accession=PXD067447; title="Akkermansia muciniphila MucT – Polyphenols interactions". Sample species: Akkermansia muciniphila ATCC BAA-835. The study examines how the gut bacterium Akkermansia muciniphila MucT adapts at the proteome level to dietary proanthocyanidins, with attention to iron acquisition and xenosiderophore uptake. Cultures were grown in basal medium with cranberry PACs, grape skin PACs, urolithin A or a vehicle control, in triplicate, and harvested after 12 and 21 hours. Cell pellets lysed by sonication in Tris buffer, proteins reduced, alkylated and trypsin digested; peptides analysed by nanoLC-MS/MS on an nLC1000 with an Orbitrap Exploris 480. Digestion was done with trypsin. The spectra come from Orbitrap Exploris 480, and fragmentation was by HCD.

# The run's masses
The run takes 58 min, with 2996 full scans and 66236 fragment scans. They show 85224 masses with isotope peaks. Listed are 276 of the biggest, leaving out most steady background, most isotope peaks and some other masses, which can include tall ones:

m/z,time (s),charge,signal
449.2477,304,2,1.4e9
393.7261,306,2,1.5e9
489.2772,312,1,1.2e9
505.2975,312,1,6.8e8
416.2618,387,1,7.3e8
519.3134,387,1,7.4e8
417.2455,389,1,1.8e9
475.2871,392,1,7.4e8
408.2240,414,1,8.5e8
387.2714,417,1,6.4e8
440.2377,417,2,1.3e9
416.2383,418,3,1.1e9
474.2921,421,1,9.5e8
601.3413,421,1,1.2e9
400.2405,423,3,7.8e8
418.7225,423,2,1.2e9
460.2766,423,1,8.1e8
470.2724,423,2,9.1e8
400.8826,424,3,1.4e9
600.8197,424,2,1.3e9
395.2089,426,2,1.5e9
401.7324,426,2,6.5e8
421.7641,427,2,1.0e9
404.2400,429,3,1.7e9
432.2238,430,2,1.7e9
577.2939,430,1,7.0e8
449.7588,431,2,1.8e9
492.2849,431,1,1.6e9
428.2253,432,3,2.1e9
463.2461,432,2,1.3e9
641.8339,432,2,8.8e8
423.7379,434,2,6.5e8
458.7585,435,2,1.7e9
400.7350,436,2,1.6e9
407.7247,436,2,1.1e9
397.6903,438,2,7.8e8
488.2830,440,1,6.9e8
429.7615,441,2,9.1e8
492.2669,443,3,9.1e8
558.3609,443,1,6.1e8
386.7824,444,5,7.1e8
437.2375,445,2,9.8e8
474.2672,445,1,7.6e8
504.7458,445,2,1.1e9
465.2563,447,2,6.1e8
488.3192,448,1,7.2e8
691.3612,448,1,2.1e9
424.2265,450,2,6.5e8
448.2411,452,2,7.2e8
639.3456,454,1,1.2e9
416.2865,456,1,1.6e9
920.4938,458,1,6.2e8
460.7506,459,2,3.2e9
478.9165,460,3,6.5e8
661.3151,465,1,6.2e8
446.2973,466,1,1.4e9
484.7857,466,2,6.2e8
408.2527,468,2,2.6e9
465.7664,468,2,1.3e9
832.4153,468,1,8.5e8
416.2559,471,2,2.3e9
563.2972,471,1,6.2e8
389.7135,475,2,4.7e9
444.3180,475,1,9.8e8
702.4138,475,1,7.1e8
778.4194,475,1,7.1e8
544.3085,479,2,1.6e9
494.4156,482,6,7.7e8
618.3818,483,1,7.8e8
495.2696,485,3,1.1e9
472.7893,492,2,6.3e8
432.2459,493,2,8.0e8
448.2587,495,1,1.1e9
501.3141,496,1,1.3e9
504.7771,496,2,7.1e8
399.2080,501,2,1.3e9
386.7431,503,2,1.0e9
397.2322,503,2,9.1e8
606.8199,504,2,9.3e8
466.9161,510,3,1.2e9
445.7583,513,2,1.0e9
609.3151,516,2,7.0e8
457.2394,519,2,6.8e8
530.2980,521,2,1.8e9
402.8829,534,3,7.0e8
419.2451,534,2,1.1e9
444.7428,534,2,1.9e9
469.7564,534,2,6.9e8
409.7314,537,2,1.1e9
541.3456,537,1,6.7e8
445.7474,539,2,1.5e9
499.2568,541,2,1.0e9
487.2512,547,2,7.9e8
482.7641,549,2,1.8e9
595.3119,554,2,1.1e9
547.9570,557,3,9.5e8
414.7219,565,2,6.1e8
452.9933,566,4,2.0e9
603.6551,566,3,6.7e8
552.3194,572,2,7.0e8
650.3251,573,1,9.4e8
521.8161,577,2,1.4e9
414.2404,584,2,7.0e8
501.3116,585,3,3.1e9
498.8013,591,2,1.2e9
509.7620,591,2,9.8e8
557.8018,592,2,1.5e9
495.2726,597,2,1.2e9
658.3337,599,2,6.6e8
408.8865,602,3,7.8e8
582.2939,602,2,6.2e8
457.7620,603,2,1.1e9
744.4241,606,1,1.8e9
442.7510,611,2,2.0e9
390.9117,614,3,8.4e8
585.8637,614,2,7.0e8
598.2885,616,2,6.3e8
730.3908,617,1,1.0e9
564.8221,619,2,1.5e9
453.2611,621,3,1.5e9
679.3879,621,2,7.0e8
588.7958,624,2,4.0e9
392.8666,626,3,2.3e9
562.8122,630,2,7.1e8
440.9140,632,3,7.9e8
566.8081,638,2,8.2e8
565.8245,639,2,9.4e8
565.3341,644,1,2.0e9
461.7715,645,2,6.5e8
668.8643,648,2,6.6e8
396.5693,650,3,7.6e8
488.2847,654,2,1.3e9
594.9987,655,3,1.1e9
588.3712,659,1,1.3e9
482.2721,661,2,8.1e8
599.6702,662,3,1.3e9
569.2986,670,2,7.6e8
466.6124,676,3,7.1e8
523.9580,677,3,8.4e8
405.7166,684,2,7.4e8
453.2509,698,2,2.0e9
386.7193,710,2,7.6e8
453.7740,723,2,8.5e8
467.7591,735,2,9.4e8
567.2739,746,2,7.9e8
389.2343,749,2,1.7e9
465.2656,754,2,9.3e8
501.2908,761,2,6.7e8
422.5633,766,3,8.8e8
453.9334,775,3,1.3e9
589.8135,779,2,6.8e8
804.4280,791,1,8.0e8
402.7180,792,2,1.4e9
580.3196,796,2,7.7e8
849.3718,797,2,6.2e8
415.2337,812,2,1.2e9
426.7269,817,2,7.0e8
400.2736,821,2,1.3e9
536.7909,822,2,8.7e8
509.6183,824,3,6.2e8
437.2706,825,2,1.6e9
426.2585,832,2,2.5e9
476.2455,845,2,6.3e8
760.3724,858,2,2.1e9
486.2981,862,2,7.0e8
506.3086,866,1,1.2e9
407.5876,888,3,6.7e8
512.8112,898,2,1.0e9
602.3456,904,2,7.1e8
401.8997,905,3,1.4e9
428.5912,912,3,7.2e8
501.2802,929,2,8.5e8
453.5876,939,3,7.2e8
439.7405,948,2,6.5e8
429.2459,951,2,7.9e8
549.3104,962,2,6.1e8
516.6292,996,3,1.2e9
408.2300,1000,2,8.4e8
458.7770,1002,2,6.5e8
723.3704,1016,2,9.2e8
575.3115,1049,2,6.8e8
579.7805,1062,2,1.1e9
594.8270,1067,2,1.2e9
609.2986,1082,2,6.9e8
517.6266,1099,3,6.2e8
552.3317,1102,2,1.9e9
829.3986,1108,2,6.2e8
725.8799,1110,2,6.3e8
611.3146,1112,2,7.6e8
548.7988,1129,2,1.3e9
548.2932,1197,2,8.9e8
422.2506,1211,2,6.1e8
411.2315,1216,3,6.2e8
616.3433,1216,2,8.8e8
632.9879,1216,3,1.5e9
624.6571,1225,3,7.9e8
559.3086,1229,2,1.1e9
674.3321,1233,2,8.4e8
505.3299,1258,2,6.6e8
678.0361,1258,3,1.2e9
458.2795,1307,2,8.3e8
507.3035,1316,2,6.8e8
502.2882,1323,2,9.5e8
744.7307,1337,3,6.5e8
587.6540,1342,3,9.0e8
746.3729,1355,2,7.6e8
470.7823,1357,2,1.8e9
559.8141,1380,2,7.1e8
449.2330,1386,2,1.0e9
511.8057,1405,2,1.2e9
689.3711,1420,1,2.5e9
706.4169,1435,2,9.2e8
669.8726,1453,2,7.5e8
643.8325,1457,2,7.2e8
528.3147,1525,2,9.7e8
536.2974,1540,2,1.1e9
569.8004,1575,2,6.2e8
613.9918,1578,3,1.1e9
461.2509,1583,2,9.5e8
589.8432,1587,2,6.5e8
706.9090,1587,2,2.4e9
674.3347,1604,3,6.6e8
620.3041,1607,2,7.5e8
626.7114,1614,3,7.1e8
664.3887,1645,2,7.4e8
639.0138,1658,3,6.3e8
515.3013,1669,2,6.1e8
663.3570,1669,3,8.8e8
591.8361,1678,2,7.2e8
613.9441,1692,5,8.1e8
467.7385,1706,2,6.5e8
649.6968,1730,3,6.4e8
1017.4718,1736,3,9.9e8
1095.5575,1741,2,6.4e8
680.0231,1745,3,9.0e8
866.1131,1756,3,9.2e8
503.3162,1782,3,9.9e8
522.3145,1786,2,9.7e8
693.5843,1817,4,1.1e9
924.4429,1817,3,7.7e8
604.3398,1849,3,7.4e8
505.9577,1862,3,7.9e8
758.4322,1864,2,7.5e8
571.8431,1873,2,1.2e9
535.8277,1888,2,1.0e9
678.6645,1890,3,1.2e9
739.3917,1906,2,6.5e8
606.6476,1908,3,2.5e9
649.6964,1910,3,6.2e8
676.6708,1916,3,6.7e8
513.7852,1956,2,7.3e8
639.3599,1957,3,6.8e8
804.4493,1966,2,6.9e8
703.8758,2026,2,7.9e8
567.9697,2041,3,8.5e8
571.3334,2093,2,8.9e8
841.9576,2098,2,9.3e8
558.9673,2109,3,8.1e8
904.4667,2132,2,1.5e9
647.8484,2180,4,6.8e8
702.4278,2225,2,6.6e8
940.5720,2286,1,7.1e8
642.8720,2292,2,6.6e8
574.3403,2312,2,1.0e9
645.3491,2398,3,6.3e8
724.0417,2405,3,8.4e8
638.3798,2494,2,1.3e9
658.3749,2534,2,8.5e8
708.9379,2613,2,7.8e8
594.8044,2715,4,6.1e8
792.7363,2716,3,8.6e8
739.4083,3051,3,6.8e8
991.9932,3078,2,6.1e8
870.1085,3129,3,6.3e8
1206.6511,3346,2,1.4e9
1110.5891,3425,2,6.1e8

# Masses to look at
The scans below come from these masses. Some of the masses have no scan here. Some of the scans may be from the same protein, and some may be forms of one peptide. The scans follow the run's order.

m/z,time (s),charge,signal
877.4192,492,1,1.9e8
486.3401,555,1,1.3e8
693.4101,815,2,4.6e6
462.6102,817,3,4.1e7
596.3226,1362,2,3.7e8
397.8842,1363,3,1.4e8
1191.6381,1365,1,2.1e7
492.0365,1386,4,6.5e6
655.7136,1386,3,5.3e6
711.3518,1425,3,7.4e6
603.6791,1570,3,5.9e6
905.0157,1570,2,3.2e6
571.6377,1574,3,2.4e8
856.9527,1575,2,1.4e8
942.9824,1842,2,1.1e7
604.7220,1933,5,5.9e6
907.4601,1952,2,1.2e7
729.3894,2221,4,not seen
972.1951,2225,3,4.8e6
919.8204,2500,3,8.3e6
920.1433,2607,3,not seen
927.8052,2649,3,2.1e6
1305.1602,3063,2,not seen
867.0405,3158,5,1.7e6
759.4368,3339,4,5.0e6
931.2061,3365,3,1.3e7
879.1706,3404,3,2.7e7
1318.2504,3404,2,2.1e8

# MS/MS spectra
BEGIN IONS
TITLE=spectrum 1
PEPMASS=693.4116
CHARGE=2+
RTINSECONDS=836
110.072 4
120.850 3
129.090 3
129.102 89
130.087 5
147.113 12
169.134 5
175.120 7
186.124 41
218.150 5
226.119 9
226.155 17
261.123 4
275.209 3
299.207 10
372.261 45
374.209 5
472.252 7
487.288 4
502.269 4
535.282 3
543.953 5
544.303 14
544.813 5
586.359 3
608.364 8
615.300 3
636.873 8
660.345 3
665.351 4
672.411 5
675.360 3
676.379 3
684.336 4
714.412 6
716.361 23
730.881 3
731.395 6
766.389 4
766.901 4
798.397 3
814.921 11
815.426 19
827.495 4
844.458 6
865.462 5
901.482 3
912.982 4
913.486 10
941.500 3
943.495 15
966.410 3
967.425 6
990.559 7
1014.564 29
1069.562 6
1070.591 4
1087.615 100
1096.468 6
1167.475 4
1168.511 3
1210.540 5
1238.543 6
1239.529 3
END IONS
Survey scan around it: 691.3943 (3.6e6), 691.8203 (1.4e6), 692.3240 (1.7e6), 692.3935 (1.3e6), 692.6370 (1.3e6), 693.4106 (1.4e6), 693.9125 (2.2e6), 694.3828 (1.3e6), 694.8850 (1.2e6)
Peptide call: IGKPYIQVDPKK
Match probability: 99%
Interpreted peaks:
147.11,y1
275.21,y2
372.26,y3
487.29,y4
586.36,y5
714.41,y6
827.50,y7
990.56,y8
1087.62,y9
544.30,y9++
608.36,y10++
636.87,y11++
299.21,b3
672.41,b6
1014.56,b9
129.10,y1-H2O
130.09,y1-NH3
1070.59,y9-NH3
186.12,GK internal
226.16,KP internal
261.12,PY internal
374.21,PYI internal
502.27,PYIQ internal
716.36,PYIQVD internal

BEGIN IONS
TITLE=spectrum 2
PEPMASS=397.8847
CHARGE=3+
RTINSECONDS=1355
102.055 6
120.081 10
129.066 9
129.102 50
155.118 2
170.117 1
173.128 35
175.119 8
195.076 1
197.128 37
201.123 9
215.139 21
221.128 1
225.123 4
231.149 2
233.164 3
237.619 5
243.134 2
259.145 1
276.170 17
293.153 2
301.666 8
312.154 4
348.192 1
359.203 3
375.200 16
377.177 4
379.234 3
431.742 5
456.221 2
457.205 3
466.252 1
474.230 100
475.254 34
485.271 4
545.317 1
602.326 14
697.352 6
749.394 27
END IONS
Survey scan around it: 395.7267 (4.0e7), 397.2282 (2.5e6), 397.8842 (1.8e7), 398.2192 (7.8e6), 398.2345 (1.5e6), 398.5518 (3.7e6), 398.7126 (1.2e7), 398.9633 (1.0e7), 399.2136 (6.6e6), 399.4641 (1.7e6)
Peptide call: EISIFKPSDR
Match probability: 99%
Interpreted peaks:
175.12,y1
377.18,y3
474.23,y4
237.62,y4++
602.33,y5
301.67,y5++
749.39,y6
375.20,y6++
431.74,y7++
475.25,y8++
243.13,b2
456.22,y4-H2O
457.21,y4-NH3
293.15,y5-NH3++
466.25,y8-H2O++
225.12,b2-H2O
312.15,b3-H2O
102.06,a1
215.14,a2
173.13,IS-CO internal
201.12,IS internal
276.17,FK internal
348.19,SIF internal
120.08,imm(F)

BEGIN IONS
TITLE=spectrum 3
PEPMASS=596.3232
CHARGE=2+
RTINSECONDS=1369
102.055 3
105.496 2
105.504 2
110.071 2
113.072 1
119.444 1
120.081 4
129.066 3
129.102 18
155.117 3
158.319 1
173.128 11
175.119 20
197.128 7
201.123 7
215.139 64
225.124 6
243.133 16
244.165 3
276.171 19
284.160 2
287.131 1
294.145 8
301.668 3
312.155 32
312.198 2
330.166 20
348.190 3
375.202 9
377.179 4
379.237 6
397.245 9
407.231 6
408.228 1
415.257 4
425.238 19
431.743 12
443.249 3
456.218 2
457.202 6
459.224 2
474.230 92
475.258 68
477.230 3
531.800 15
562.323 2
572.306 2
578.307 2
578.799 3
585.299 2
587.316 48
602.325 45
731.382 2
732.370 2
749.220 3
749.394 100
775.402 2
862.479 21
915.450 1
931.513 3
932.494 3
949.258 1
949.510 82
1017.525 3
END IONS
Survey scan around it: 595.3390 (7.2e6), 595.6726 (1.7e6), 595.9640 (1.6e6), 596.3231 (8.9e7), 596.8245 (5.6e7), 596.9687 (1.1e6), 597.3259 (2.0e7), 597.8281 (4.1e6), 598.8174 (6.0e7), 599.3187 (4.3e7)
The same neutral mass as scan 2, at another charge and at about the same time. Shared peaks include scan 2's y3, y4, y5, y5++, y6, y6++, y7++ and y8++.
Peptide call: EISIFKPSDR
Match probability: 99%
Interpreted peaks:
175.12,y1
377.18,y3
474.23,y4
602.33,y5
301.67,y5++
749.39,y6
375.20,y6++
862.48,y7
431.74,y7++
949.51,y8
475.26,y8++
531.80,y9++
243.13,b2
330.17,b3
443.25,b4
1017.53,b9
456.22,y4-H2O
457.20,y4-NH3
585.30,y5-NH3
731.38,y6-H2O
732.37,y6-NH3
225.12,b2-H2O
312.16,b3-H2O
425.24,b4-H2O
572.31,b5-H2O
102.06,a1
215.14,a2
415.26,a4
587.32,parent-H2O++
173.13,IS-CO internal
201.12,IS internal
276.17,FK internal
348.19,SIF internal
120.08,imm(F)

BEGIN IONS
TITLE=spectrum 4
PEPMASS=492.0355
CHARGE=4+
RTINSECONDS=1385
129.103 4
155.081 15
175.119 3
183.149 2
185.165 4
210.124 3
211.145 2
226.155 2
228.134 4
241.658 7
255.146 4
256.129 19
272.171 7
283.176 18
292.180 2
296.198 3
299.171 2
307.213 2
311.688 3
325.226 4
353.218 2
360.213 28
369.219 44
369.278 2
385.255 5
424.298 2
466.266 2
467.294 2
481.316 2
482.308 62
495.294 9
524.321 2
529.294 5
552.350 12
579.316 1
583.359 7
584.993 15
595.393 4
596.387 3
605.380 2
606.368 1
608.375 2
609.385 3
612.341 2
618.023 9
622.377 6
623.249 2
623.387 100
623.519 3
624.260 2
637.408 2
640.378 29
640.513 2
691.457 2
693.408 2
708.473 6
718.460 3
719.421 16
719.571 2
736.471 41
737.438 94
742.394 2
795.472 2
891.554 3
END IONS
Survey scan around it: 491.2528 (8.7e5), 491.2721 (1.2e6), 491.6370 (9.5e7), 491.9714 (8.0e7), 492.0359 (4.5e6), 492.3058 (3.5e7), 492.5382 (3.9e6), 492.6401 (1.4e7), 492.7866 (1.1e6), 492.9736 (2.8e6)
Peptide call: LVLRPSEISNSPEVIRR
Match probability: 90%
Interpreted peaks:
175.12,y1
529.29,y9++
742.39,y13++
584.99,y15+++
618.02,y16+++
795.47,b7
185.17,a2
Another precursor seems to contribute: KPVVGAAIPGTPLPR [z=3] - b2 226.16, y2 272.17, b3 325.23, y3 385.26, b5 481.32, y4 482.31, b6 552.35, y5 583.36, b7 623.39, y6 640.38, b8 736.47

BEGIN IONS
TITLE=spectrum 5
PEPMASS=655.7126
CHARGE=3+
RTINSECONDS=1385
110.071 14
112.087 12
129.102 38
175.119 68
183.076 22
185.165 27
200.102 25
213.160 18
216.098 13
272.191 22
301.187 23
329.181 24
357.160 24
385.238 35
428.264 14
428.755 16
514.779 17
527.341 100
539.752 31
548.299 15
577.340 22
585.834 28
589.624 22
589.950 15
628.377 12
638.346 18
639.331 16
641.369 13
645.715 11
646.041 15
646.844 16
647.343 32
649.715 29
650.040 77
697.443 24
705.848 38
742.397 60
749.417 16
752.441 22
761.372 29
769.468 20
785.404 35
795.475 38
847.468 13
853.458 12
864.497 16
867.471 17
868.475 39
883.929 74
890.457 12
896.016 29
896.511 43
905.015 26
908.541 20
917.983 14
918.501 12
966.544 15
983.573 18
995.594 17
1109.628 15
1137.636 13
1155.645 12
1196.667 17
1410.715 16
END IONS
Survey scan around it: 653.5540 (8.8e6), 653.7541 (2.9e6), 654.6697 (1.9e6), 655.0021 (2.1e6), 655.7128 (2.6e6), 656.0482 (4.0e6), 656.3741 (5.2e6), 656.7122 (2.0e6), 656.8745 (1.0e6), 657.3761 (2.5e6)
Same neutral mass as scan 4, at another charge and at about the same time. Recurring here: that scan's b7, y1 and y13++.
Peptide call: LVLRPSEISNSPEVIRR
Match probability: 99%
Interpreted peaks:
175.12,y1
272.19,y4++
769.47,y6
385.24,y6++
428.76,y7++
585.83,y10++
742.40,y13++
213.16,b2
795.48,b7
995.59,b9
1109.63,b10
1196.67,b11
896.02,b16++
752.44,y6-NH3
868.48,y15-NH3++
185.17,a2
649.72,parent-H2O+++
650.04,parent-NH3+++
112.09,imm(R-NH3)
896.51,b16++ M+1

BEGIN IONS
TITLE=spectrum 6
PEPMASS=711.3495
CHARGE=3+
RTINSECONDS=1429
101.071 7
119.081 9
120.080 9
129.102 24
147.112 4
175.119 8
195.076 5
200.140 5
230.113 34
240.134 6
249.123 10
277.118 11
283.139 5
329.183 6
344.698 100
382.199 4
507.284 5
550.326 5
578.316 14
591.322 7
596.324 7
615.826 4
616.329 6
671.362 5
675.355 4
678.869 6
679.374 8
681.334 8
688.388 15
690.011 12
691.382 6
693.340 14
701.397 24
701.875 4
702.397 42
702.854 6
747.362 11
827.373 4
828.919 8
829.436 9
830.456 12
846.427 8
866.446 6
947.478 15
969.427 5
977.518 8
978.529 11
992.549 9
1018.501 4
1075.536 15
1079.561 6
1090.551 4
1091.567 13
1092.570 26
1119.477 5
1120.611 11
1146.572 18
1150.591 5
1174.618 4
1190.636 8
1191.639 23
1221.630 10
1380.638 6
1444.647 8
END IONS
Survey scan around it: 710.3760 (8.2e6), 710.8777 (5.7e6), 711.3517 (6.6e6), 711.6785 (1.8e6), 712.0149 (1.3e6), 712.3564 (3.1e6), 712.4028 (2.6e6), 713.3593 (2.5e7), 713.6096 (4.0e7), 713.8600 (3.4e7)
Peptide call: SAM(ox)GLHDVYEPLDPPYRR
Match probability: 90%
Interpreted peaks:
175.12,y1
688.39,y5
344.70,y5++
507.28,y8++
828.92,y13++
827.37,b8
1119.48,b10
1444.65,b13
671.36,y5-NH3
1380.64,b13-CH4SO
690.01,parent-CH4SO+++

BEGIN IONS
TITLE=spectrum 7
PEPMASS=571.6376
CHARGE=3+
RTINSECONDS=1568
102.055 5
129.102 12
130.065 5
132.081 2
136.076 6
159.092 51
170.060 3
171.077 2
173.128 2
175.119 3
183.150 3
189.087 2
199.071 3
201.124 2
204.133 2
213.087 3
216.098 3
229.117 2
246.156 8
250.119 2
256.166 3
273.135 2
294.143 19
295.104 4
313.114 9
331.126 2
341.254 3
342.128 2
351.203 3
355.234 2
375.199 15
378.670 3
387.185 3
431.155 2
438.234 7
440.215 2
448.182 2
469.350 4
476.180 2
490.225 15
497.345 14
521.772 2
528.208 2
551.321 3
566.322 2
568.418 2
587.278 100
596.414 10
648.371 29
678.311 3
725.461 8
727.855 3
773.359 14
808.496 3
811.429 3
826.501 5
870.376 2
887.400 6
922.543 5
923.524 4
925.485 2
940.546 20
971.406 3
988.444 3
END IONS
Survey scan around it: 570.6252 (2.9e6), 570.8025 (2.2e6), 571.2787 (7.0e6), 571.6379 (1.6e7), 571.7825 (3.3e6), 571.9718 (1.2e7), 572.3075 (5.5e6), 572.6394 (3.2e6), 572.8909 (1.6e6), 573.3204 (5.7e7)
Peptide call: KIVGVVETNWPDEAR
Match probability: 99%
Interpreted peaks:
175.12,y1
246.16,y2
375.20,y3
490.23,y4
587.28,y5
294.14,y5++
773.36,y6
387.19,y6++
887.40,y7
988.44,y8
341.25,b3
497.35,b5
596.41,b6
725.46,b7
826.50,b8
940.55,b9
378.67,y6-NH3++
870.38,y7-NH3
678.31,y12-NH3++
727.86,y13-NH3++
808.50,b8-H2O
922.54,b9-H2O
923.52,b9-NH3
469.35,a5
568.42,a6
201.12,VE-CO internal
213.09,PD internal
216.10,TN internal
229.12,VE internal
256.17,VGV internal
342.13,PDE internal
355.23,VGVV internal
528.21,WPDE internal
102.06,imm(E)
159.09,imm(W)
Another precursor seems to contribute: ESNYPLSFGK [z=2] - y2 204.13, b3 331.13, y3 351.20, y4 438.23, y5 551.32, y6 648.37

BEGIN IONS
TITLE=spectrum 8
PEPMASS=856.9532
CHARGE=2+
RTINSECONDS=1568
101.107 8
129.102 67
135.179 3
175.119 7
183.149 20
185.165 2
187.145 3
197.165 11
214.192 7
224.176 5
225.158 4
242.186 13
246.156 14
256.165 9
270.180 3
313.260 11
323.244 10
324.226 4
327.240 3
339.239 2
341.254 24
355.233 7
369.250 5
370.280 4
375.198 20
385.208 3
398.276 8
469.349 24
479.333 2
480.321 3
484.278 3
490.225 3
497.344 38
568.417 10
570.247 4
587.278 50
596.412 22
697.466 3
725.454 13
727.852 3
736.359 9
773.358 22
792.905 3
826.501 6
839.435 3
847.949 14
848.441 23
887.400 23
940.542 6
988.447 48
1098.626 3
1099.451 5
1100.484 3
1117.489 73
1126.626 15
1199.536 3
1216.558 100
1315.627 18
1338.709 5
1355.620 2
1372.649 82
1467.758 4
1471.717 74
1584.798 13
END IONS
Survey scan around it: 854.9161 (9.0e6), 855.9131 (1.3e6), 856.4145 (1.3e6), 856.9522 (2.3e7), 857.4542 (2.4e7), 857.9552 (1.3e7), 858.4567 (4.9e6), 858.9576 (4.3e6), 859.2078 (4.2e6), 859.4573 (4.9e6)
Same neutral mass as scan 7, at another charge and at about the same time. Shared peaks include scan 7's y1, y2, y3, y4, y5, y6, y7 and y8.
Peptide call: KIVGVVETNWPDEAR
Match probability: 99%
Interpreted peaks:
175.12,y1
246.16,y2
375.20,y3
490.23,y4
587.28,y5
773.36,y6
887.40,y7
988.45,y8
1117.49,y9
1216.56,y10
1315.63,y11
1372.65,y12
1471.72,y13
736.36,y13++
1584.80,y14
792.91,y14++
242.19,b2
341.25,b3
398.28,b4
497.34,b5
596.41,b6
725.45,b7
826.50,b8
940.54,b9
1126.63,b10
1338.71,b12
1467.76,b13
570.25,y5-NH3
1199.54,y10-NH3
1355.62,y12-NH3
727.85,y13-NH3++
224.18,b2-H2O
225.16,b2-NH3
323.24,b3-H2O
324.23,b3-NH3
479.33,b5-H2O
480.32,b5-NH3
101.11,a1
214.19,a2
313.26,a3
370.28,a4
469.35,a5
568.42,a6
1098.63,a10
847.95,parent-H2O++
848.44,parent-NH3++
256.17,VGV internal
270.18,IVG internal
355.23,VGVV internal
369.25,IVGV internal
385.21,GVVE internal

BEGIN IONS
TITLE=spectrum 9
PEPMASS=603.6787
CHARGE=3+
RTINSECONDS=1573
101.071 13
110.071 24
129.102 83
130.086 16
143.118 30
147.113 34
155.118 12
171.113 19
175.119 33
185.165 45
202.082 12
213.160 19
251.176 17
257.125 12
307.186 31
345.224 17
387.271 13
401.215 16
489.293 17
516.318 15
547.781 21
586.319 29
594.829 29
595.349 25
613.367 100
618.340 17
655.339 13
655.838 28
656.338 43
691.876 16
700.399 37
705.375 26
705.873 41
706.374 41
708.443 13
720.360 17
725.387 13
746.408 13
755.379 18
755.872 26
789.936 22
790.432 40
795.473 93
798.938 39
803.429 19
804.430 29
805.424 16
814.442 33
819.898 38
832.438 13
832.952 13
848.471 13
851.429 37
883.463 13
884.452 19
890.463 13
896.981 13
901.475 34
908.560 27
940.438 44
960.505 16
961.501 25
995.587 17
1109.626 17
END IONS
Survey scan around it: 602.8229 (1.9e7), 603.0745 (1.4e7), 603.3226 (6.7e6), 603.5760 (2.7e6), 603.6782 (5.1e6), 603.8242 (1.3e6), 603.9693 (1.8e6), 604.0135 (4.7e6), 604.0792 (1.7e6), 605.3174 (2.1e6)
Against scan 5, this peptide measures about 156.10 Da lighter. The peaks in common include scan 5's b2, b7, b9, b10 and y1. Moved by the same mass, divided by the ion's charge: scan 5's y6 to 613.37 (y5 here), y6++ to 307.19 (y5++ here).
Peptide call: LVLRPSEISNSPEVIR
Match probability: 99%
Interpreted peaks:
175.12,y1
387.27,y3
516.32,y4
613.37,y5
307.19,y5++
700.40,y6
814.44,y7
901.48,y8
798.94,y14++
848.47,y15++
213.16,b2
795.47,b7
908.56,b8
995.59,b9
1109.63,b10
883.46,y8-H2O
884.45,y8-NH3
655.34,y12-H2O++
655.84,y12-NH3++
789.94,y14-H2O++
790.43,y14-NH3++
489.29,b9-H2O++
185.17,a2
202.08,SN internal
656.34,y12-NH3++ M+1

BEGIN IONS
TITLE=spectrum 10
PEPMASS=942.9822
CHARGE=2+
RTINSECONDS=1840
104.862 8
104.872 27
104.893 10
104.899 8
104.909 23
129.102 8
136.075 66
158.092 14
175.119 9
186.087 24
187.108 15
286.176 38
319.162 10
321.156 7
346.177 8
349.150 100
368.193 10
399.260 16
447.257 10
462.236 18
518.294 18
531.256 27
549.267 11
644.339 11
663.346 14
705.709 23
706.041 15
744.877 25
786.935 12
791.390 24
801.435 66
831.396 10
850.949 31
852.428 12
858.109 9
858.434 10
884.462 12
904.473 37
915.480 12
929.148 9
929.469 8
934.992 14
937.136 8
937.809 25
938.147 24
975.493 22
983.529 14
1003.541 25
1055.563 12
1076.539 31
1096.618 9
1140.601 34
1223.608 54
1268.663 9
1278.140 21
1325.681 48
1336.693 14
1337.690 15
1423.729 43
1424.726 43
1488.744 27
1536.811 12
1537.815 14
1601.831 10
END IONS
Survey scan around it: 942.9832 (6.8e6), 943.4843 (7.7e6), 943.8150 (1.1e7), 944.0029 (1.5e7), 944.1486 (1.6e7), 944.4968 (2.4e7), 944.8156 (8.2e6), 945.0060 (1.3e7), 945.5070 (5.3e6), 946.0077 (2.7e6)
Peptide call: NAYISIFTC(pam)PSVAKDGK
Match probability: 75%
Interpreted peaks:
319.16,y3
447.26,y4
518.29,y5
975.49,y9
1076.54,y10
1223.61,y11
1336.69,y12
1423.73,y13
1536.81,y14
186.09,b2
349.15,b3
462.24,b4
549.27,b5
129.10,y1-H2O
187.11,y2-NH3
531.26,b5-H2O
644.34,b6-H2O
158.09,a2
321.16,a3
136.08,imm(Y)
1337.69,y12 M+1
1424.73,y13 M+1
1537.82,y14 M+1

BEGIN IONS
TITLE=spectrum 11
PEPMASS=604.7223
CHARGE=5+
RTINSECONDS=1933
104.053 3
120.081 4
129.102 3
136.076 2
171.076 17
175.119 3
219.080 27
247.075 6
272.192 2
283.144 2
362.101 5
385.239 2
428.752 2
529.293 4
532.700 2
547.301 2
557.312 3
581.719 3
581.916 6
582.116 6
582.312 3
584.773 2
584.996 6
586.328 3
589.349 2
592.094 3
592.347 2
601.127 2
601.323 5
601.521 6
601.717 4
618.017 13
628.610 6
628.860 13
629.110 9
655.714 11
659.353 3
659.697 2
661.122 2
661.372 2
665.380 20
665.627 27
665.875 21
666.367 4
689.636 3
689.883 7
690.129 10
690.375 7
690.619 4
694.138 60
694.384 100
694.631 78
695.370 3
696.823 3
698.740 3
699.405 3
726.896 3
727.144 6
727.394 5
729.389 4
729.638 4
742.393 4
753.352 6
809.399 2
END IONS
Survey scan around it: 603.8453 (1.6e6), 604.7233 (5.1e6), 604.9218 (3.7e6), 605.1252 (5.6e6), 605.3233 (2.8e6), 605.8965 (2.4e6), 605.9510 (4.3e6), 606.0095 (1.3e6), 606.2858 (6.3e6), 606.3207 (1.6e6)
Relative to scan 5, the neutral mass is about 1054.46 Da heavier. Recurring here: that scan's y1, y4++, y6++, y7++ and y13++.
Peptide call: DMDFFRDKLVLRPSEISNSPEVIRR
Match probability: 99%
Interpreted peaks:
175.12,y1
272.19,y4++
385.24,y6++
428.75,y7++
529.29,y9++
742.39,y13++
547.30,y14+++
585.00,y15+++
618.02,y16+++
655.71,y17+++
581.72,y24^5
247.08,b2
362.10,b3
584.77,b9++
219.08,a2
104.05,imm(M)
120.08,imm(F)
581.92,y24^5 M+1
582.12,y24^5 M+2
582.31,y24^5 M+3

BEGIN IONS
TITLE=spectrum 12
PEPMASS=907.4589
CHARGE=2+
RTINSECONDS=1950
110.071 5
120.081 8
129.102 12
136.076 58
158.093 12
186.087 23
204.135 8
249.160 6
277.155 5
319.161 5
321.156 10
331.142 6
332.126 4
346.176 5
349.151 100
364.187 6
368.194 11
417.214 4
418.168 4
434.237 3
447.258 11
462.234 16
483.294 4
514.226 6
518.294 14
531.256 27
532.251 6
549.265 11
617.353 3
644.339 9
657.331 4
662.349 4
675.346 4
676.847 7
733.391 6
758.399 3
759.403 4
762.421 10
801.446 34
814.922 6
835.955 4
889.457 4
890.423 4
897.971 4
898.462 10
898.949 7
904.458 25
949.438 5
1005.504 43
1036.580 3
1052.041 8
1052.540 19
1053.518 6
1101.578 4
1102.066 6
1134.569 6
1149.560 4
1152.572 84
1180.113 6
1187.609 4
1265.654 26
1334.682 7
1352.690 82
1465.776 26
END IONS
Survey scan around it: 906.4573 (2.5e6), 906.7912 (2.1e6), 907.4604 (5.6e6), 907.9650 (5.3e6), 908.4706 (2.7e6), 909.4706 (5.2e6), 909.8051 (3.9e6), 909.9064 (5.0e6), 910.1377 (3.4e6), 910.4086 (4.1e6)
Peptide call: NAYISIFTCPSVAKDGK
Match probability: 99%
Interpreted peaks:
204.14,y2
319.16,y3
447.26,y4
518.29,y5
801.45,y8
904.46,y9
1005.50,y10
1152.57,y11
1265.65,y12
1352.69,y13
676.85,y13++
1465.78,y14
733.39,y14++
814.92,y15++
186.09,b2
349.15,b3
462.23,b4
549.27,b5
662.35,b6
129.10,y1-H2O
1134.57,y11-H2O
1334.68,y13-H2O
331.14,b3-H2O
332.13,b3-NH3
531.26,b5-H2O
644.34,b6-H2O
158.09,a2
321.16,a3
434.24,a4
898.46,parent-H2O++
898.95,parent-NH3++
249.16,YI-CO internal
277.16,YI internal
346.18,YIS-H2O internal
364.19,YIS internal
483.29,PSVAK internal
120.08,imm(F)
136.08,imm(Y)

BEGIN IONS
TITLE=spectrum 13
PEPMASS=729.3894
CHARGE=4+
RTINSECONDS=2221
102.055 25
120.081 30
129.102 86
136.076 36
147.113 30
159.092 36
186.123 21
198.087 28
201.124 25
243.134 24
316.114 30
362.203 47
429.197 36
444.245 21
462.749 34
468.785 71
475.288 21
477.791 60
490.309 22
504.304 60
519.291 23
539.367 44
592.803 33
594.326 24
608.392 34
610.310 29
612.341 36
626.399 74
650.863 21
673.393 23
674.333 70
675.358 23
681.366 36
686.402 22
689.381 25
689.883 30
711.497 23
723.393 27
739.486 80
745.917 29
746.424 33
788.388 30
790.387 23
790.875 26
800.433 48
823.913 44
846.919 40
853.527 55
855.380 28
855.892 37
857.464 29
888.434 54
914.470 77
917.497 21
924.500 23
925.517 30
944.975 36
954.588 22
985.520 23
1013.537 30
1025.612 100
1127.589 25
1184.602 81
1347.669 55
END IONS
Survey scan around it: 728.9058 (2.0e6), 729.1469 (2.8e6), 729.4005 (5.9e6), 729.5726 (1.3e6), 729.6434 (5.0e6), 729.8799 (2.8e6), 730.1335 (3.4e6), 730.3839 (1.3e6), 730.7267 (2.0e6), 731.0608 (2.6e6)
Peptide call: RLGVISINTAIEADIYGNVNSTHIGGTK with an M+1 precursor
Match probability: 50%
Other possibilities: RLGVISINTAIEADLYGNVNSTHIGGTK with an M+1 precursor, probability 50%
Interpreted peaks for the first candidate:
147.11,y1
362.20,y4
475.29,y5
612.34,y6
800.43,y8
914.47,y9
1013.54,y10
1127.59,y11
1184.60,y12
592.80,y12++
1347.67,y13
674.33,y13++
788.39,y15++
823.91,y16++
888.43,y17++
944.98,y18++
539.37,b5
626.40,b6
739.49,b7
853.53,b8
477.79,b9++
1025.61,b10
129.10,y1-H2O
608.39,b6-H2O
468.79,b9-H2O++
504.30,b10-H2O++
201.12,IS internal
243.13,IE internal
316.11,EAD internal
429.20,IEAD internal
102.06,imm(E)
136.08,imm(Y)

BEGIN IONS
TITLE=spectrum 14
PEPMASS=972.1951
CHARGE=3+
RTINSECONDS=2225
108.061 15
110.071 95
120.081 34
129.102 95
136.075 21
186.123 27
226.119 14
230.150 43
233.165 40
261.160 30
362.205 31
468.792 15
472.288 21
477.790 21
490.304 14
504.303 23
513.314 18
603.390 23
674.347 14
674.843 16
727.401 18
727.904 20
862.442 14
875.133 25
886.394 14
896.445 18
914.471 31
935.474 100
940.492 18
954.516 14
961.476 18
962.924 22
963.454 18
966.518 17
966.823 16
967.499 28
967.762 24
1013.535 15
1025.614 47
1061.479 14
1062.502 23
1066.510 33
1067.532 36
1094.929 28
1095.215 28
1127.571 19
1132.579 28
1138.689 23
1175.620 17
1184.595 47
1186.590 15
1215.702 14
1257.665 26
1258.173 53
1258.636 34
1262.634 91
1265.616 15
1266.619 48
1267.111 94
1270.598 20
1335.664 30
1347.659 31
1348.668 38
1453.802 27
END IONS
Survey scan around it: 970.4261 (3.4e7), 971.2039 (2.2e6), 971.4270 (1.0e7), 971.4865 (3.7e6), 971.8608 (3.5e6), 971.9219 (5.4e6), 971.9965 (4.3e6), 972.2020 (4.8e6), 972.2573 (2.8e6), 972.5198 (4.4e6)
Peptide call: RLGVISINTAIEADIYGNVNSTHIGGTK with an M+1 precursor
Match probability: 45%
Other possibilities: RLGVISINTAIEADLYGNVNSTHIGGTK with an M+1 precursor, probability 45%
Interpreted peaks for the first candidate:
362.21,y4
914.47,y9
1013.54,y10
1127.57,y11
1184.60,y12
1347.66,y13
674.35,y13++
477.79,b9++
1025.61,b10
513.31,b10++
1138.69,b11
1453.80,b14
727.40,b14++
129.10,y1-H2O
230.15,y2-H2O
896.45,y9-H2O
468.79,b9-H2O++
504.30,b10-H2O++
110.07,imm(H)
136.08,imm(Y)
674.84,y13++ M+1
727.90,b14++ M+1
1348.67,y13 M+1

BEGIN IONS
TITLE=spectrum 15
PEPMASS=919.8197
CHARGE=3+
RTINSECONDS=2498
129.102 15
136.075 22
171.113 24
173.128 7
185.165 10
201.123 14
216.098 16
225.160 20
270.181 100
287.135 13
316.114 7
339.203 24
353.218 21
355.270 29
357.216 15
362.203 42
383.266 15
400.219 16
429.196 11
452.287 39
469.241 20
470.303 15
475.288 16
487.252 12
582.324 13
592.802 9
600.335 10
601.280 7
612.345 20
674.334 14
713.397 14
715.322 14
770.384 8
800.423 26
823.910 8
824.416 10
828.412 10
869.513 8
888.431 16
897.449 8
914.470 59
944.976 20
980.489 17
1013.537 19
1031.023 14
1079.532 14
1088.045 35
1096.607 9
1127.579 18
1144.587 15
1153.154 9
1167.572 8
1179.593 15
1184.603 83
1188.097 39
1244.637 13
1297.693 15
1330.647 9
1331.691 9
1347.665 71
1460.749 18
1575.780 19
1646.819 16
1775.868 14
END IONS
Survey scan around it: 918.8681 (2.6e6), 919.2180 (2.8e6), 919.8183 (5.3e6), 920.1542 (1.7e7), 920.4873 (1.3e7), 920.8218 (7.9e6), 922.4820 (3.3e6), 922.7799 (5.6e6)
Peptide call: LGVISINTAIEADIYGNVNSTHIGGTK
Match probability: 50%
Other possibilities: LGVISINTAIEADLYGNVNSTHIGGTK, probability 50%
Interpreted peaks for the first candidate:
362.20,y4
475.29,y5
612.35,y6
713.40,y7
800.42,y8
914.47,y9
1013.54,y10
1127.58,y11
1184.60,y12
592.80,y12++
1347.67,y13
674.33,y13++
1460.75,y14
1575.78,y15
1646.82,y16
823.91,y16++
1775.87,y17
888.43,y17++
944.98,y18++
980.49,y19++
1031.02,y20++
1088.05,y21++
1144.59,y22++
1188.10,y23++
1244.64,y24++
171.11,b2
270.18,b3
383.27,b4
470.30,b5
869.51,b9
1297.69,b13
129.10,y1-H2O
897.45,y9-NH3
1167.57,y12-NH3
1330.65,y13-NH3
1079.53,y21-NH3++
1179.59,y23-NH3++
452.29,b5-H2O
355.27,a4
173.13,IS-CO internal
201.12,IS internal
216.10,NT internal
287.14,NTA internal
316.11,EAD internal
357.22,GVIS internal
400.22,INTA internal
429.20,IEAD internal
136.08,imm(Y)
824.42,y16++ M+1

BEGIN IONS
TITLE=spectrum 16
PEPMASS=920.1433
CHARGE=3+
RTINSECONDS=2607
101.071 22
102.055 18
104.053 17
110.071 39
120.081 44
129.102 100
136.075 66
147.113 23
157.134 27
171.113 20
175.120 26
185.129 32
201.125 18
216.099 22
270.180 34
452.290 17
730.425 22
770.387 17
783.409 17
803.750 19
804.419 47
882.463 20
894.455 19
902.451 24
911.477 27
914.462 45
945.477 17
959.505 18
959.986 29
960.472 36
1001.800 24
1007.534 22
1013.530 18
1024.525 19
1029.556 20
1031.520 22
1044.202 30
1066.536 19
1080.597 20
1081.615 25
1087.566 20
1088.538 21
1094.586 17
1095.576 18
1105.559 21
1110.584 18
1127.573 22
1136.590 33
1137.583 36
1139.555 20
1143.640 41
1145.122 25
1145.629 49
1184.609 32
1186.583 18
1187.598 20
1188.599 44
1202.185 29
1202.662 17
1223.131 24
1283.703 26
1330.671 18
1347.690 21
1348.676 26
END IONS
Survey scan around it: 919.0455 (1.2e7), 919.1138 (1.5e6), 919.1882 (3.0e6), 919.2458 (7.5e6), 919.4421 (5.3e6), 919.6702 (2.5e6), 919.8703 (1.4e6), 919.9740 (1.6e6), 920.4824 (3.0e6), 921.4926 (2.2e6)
Peptide call: LGVISIN(deam)TAIEADIYGNVNSTHIGGTK
Match probability: 15%
Other possibilities: LGVISINTAIEADIYGN(deam)VNSTHIGGTK, probability 5%; LGVISINTAIEADLYGN(deam)VNSTHIGGTK, probability 5%
Interpreted peaks for the first candidate:
147.11,y1
914.46,y9
1013.53,y10
1127.57,y11
1184.61,y12
1347.69,y13
1088.54,y21++
1188.60,y23++
171.11,b2
270.18,b3
129.10,y1-H2O
783.41,y8-NH3
452.29,b5-H2O
1095.58,b11-NH3
216.10,GGT internal
102.06,imm(E)
110.07,imm(H)
136.08,imm(Y)

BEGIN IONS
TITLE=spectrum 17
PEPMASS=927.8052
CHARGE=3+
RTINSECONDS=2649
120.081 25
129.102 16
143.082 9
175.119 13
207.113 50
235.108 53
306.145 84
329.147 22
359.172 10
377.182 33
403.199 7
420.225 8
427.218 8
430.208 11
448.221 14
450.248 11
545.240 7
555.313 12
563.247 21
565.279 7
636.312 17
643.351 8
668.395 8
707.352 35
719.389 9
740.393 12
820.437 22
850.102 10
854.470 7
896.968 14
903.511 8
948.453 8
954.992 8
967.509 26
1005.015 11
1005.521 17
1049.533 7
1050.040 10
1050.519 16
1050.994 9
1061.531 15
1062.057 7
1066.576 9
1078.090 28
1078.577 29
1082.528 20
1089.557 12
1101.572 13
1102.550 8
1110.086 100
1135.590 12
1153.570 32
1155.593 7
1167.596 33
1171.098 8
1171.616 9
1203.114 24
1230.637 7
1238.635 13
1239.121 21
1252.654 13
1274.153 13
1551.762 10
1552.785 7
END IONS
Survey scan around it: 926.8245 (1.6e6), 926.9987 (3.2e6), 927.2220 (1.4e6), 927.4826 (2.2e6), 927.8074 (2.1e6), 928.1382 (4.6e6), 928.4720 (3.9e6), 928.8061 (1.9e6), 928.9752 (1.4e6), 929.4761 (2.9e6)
Peptide call: SFAAADPLTDKIGQNVADFLAADM(ox)KR
Match probability: 99%
Interpreted peaks:
175.12,y1
450.25,y3
565.28,y4
636.31,y5
707.35,y6
820.44,y7
967.51,y8
1082.53,y9
1153.57,y10
1252.65,y11
1551.76,y14
896.97,y16++
1005.02,y18++
1110.09,y20++
1167.60,y21++
1203.11,y22++
1238.64,y23++
1274.15,y24++
235.11,b2
306.15,b3
377.18,b4
448.22,b5
563.25,b6
1230.64,b12
643.35,y6-CH4SO
903.51,y8-CH4SO
1101.57,y20-NH3++
1135.59,y21-CH4SO++
359.17,b4-H2O
430.21,b5-H2O
545.24,b6-H2O
207.11,a2
420.23,a5
143.08,AA internal
329.15,AAAD internal
427.22,DPLT internal
555.31,PLTDK internal
668.40,PLTDKI internal
120.08,imm(F)
1005.52,y18++ M+1

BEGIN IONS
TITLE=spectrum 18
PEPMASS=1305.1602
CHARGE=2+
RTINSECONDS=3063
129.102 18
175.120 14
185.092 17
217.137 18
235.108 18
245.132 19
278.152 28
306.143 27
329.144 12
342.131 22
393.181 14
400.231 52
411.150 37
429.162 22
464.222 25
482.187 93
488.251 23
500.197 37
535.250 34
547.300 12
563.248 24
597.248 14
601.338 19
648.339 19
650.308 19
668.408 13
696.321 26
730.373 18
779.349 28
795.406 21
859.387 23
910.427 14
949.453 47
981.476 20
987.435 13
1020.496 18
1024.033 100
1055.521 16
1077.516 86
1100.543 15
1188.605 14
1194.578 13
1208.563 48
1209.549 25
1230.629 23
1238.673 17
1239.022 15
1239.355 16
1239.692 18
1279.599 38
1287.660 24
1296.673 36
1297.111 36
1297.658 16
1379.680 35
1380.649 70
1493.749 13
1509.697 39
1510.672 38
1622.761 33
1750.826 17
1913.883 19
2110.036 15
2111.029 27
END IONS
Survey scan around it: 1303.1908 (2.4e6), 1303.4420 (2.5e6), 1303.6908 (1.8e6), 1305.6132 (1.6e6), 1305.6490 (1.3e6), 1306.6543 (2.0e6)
Compared with scan 17, this peptide measures about 172.09 Da lighter. Recurring here: scan 17's b2, b3, b6 and b12. Moved by the same mass: that scan's y3 to 278.15 (y2 here), y4 to 393.18 (y3 here), y5 to 464.22 (y4 here), y6 to 535.25 (y5 here), y7 to 648.34 (y6 here).
Peptide call: SFAAADPLTDKIGQNVADFLAADMK
Match probability: 90%
Interpreted peaks:
278.15,y2
393.18,y3
464.22,y4
535.25,y5
648.34,y6
795.41,y7
910.43,y8
981.48,y9
1194.58,y11
1379.68,y13
1024.03,y19++
235.11,b2
306.14,b3
563.25,b6
1230.63,b12
1287.66,b13
129.10,y1-H2O
1100.54,b11-NH3
329.14,AAAD internal

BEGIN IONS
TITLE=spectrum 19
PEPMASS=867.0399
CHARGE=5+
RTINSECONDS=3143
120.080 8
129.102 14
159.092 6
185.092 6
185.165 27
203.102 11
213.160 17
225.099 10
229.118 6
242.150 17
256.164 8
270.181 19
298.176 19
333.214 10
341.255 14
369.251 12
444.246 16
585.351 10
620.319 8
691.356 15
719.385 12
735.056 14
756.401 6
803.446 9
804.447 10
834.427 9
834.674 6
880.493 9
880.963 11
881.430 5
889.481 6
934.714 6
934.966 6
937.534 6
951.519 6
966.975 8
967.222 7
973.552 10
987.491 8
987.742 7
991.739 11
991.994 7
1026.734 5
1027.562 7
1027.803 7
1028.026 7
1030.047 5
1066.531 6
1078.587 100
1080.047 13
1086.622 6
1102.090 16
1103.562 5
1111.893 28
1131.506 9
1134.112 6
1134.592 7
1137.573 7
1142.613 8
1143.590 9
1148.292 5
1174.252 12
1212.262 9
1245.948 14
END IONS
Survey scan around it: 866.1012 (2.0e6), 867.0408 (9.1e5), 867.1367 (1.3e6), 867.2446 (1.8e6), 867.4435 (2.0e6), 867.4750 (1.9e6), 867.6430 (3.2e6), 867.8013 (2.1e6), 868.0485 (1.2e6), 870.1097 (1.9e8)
Peptide call: IVGVVETNWPDEARSFAAADPLTDKIGQNVADFLAADMKR
Match probability: 90%
Interpreted peaks:
620.32,y5
691.36,y6
804.45,y7
951.52,y8
1066.53,y9
1137.57,y10
1102.09,y20++
735.06,y20+++
1111.89,y31+++
213.16,b2
270.18,b3
369.25,b4
185.17,a2
341.26,a4
256.16,VGV internal
120.08,imm(F)
159.09,imm(W)

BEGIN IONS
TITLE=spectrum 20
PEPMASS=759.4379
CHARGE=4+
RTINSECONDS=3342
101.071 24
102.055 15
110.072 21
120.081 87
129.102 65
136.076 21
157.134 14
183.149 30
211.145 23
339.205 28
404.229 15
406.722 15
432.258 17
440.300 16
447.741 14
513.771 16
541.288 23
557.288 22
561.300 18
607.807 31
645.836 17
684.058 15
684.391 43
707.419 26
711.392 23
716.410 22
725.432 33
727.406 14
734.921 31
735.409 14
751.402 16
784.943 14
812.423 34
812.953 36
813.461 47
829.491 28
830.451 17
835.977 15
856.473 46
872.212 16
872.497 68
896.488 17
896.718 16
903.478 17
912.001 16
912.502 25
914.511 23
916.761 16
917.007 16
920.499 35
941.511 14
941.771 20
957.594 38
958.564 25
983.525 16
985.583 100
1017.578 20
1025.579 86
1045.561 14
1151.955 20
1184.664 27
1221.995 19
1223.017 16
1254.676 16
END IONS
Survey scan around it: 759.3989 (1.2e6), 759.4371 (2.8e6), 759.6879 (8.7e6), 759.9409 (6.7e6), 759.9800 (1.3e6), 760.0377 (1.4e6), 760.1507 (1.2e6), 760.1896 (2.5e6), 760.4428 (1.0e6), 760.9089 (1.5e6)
Peptide call: RGIIPSTFLPLQSGVGNIANAVLGALGRDK
Match probability: 90%
Interpreted peaks:
716.41,y7
829.49,y8
1184.66,y12
734.92,y15++
812.95,y17++
856.47,y18++
920.50,y19++
1025.58,y21++
684.06,y21+++
440.30,b4
725.43,b7
872.50,b8
985.58,b9
129.10,y1-H2O
912.00,y19-NH3++
707.42,b7-H2O
917.01,b18-H2O++
1045.56,b21-NH3++
957.59,a9
183.15,IP-CO internal
211.15,IP internal
339.21,PLQ internal
101.07,imm(Q)
120.08,imm(F)
813.46,y17++ M+1
912.50,y19-NH3++ M+1

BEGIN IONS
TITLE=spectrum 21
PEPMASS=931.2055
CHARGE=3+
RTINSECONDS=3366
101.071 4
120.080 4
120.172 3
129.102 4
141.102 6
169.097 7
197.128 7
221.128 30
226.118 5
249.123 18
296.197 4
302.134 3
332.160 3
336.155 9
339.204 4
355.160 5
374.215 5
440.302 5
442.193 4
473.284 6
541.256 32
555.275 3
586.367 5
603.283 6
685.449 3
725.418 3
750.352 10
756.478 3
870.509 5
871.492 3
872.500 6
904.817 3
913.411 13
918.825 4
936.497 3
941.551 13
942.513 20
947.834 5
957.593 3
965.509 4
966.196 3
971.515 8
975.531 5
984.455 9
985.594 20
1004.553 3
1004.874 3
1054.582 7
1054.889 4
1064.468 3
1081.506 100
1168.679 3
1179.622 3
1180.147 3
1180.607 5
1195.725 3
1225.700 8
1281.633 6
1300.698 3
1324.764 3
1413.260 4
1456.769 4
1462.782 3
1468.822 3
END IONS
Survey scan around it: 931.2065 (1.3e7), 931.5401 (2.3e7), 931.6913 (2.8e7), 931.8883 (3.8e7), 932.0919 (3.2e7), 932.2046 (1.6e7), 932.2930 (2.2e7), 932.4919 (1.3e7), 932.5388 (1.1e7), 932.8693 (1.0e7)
Against scan 20, this peptide measures about 243.13 Da lighter. Shared peaks include that scan's b4, b7, b8 and b9. Moved by the same mass: that scan's y7 to 473.28 (y5 here), y8 to 586.37 (y6 here), y12 to 941.55 (y10 here).
Peptide call: RGIIPSTFLPLQSGVGNIANAVLGALGR
Match probability: 99%
Interpreted peaks:
473.28,y5
586.37,y6
685.45,y7
756.48,y8
870.51,y9
941.55,y10
1168.68,y12
1225.70,y13
1324.76,y14
1468.82,y16
440.30,b4
725.42,b7
872.50,b8
985.59,b9
1195.73,b11
1180.15,b24-NH3++
957.59,a9
101.07,imm(Q)
120.08,imm(F)

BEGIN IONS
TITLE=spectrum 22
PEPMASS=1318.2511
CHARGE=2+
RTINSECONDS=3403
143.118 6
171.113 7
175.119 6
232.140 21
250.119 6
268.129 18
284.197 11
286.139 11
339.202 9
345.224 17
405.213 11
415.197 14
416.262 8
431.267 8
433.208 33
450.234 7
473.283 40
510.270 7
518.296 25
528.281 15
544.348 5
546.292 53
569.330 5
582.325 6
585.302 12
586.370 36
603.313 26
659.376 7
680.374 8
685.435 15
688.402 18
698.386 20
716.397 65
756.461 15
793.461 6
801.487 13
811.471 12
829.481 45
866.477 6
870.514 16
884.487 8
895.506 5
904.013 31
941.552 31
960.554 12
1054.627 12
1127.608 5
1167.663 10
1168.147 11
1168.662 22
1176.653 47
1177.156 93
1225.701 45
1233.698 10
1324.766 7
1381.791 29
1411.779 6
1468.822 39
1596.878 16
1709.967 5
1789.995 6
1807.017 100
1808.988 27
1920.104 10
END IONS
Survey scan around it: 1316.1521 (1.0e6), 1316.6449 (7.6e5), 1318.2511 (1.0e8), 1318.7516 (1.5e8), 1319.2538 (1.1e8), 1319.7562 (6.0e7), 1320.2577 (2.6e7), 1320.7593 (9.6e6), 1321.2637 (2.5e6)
Compared with scan 21, the neutral mass is about 156.11 Da lighter. Recurring here: that scan's y5, y6, y7, y9, y10, y13, y14 and y16. Shifted by that mass: scan 21's b4 to 284.20 (b3 here), b8 to 716.40 (b7 here), b9 to 829.48 (b8 here).
Peptide call: GIIPSTFLPLQSGVGNIANAVLGALGR
Match probability: 99%
Interpreted peaks:
175.12,y1
232.14,y2
345.22,y3
416.26,y4
473.28,y5
586.37,y6
685.44,y7
870.51,y9
941.55,y10
1054.63,y11
1225.70,y13
1324.77,y14
1381.79,y15
1468.82,y16
1596.88,y17
1709.97,y18
1807.02,y19
904.01,y19++
1920.10,y20
960.55,y20++
1176.65,y24++
171.11,b2
284.20,b3
569.33,b6
716.40,b7
829.48,b8
1790.00,y19-NH3
895.51,y19-NH3++
1168.15,y24-NH3++
698.39,b7-H2O
811.47,b8-H2O
143.12,a2
688.40,a7
801.49,a8
268.13,PST-H2O internal
286.14,PST internal
339.20,PLQ internal
433.21,PSTF internal
546.29,PSTFL internal
582.33,PLQSGV internal
1177.16,y24++ M+1

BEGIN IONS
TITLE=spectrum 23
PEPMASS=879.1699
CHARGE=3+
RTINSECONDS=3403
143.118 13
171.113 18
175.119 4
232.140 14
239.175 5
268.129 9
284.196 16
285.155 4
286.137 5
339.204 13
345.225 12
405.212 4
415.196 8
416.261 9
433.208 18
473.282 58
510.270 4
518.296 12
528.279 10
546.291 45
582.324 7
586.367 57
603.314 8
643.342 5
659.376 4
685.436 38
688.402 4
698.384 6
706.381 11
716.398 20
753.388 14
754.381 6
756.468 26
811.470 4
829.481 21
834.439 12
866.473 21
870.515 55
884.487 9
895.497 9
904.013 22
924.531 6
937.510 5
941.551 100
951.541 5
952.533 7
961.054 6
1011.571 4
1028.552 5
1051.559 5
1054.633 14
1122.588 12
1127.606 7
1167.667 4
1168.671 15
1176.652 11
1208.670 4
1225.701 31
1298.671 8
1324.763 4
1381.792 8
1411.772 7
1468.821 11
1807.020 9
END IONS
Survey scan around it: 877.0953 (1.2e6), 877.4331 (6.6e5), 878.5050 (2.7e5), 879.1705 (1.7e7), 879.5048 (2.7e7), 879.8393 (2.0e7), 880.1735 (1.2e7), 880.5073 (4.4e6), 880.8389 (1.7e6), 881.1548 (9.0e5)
Same neutral mass as scan 22, in a different charge state and at about the same time. Shared peaks include scan 22's y11, y13, y14, y15, y16, y19, y19++ and y24++.
Peptide call: GIIPSTFLPLQSGVGNIANAVLGALGR
Match probability: 99%
Interpreted peaks:
175.12,y1
232.14,y2
345.23,y3
416.26,y4
473.28,y5
586.37,y6
685.44,y7
756.47,y8
870.52,y9
941.55,y10
1054.63,y11
1168.67,y12
1225.70,y13
1324.76,y14
1381.79,y15
1468.82,y16
1807.02,y19
904.01,y19++
1176.65,y24++
171.11,b2
284.20,b3
716.40,b7
829.48,b8
1167.67,b11
924.53,y10-NH3
1208.67,y13-NH3
895.50,y19-NH3++
951.54,y20-H2O++
698.38,b7-H2O
811.47,b8-H2O
143.12,a2
688.40,a7
268.13,PST-H2O internal
285.16,GNI internal
286.14,PST internal
339.20,PLQ internal
433.21,PSTF internal
546.29,PSTFL internal
582.32,PLQSGV internal
643.34,PSTFLP internal

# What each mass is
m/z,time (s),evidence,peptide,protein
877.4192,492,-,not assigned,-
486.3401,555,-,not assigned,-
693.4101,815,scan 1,IGKPYIQVDPKK,Succinate CoA transferase (B2UMA1)
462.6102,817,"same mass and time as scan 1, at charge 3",IGKPYIQVDPKK,Succinate CoA transferase (B2UMA1)
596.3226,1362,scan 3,EISIFKPSDR,Succinate CoA transferase (B2UMA1)
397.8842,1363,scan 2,EISIFKPSDR,Succinate CoA transferase (B2UMA1)
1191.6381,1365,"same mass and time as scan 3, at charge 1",EISIFKPSDR,Succinate CoA transferase (B2UMA1)
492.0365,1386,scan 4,LVLRPSEISNSPEVIRR,Succinate CoA transferase (B2UMA1)
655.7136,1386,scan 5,LVLRPSEISNSPEVIRR,Succinate CoA transferase (B2UMA1)
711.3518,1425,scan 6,SAM(ox)GLHDVYEPLDPPYRR,Succinate CoA transferase (B2UMA1)
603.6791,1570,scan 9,LVLRPSEISNSPEVIR,Succinate CoA transferase (B2UMA1)
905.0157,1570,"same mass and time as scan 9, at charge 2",LVLRPSEISNSPEVIR,Succinate CoA transferase (B2UMA1)
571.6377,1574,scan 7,KIVGVVETNWPDEAR,Succinate CoA transferase (B2UMA1)
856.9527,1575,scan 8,KIVGVVETNWPDEAR,Succinate CoA transferase (B2UMA1)
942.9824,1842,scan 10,NAYISIFTC(pam)PSVAKDGK (uncertain),"Succinate CoA transferase (B2UMA1), if the peptide is right"
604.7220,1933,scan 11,DMDFFRDKLVLRPSEISNSPEVIRR,Succinate CoA transferase (B2UMA1)
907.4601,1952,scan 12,NAYISIFTCPSVAKDGK,Succinate CoA transferase (B2UMA1)
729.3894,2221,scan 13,RLGVISINTAIEADIYGNVNSTHIGGTK with an M+1 precursor (I or L uncertain),Succinate CoA transferase (B2UMA1)
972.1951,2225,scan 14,RLGVISINTAIEADIYGNVNSTHIGGTK with an M+1 precursor (I or L uncertain),Succinate CoA transferase (B2UMA1)
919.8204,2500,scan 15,LGVISINTAIEADIYGNVNSTHIGGTK (I or L uncertain),Succinate CoA transferase (B2UMA1)
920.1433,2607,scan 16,LGVISIN(deam)TAIEADIYGNVNSTHIGGTK (only a guess),"Succinate CoA transferase (B2UMA1), if the peptide is right"
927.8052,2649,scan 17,SFAAADPLTDKIGQNVADFLAADM(ox)KR,Succinate CoA transferase (B2UMA1)
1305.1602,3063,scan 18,SFAAADPLTDKIGQNVADFLAADMK,Succinate CoA transferase (B2UMA1)
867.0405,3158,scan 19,IVGVVETNWPDEARSFAAADPLTDKIGQNVADFLAADMKR,Succinate CoA transferase (B2UMA1)
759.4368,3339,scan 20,RGIIPSTFLPLQSGVGNIANAVLGALGRDK,Succinate CoA transferase (B2UMA1)
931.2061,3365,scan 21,RGIIPSTFLPLQSGVGNIANAVLGALGR,Succinate CoA transferase (B2UMA1)
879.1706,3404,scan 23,GIIPSTFLPLQSGVGNIANAVLGALGR,Succinate CoA transferase (B2UMA1)
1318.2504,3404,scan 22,GIIPSTFLPLQSGVGNIANAVLGALGR,Succinate CoA transferase (B2UMA1)

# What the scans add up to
- Scans 1, 2, 3, 4, 5, 6, 7, 8, 9, 11, 12, 13, 14, 15, 17, 18, 19, 20, 21, 22 and 23: 16 peptides of Succinate CoA transferase (Amuc_0206, B2UMA1). These scans cover residues 166-274, 320-371 and 385-401 of its 498 residues. Scans 10 and 16 may belong here too.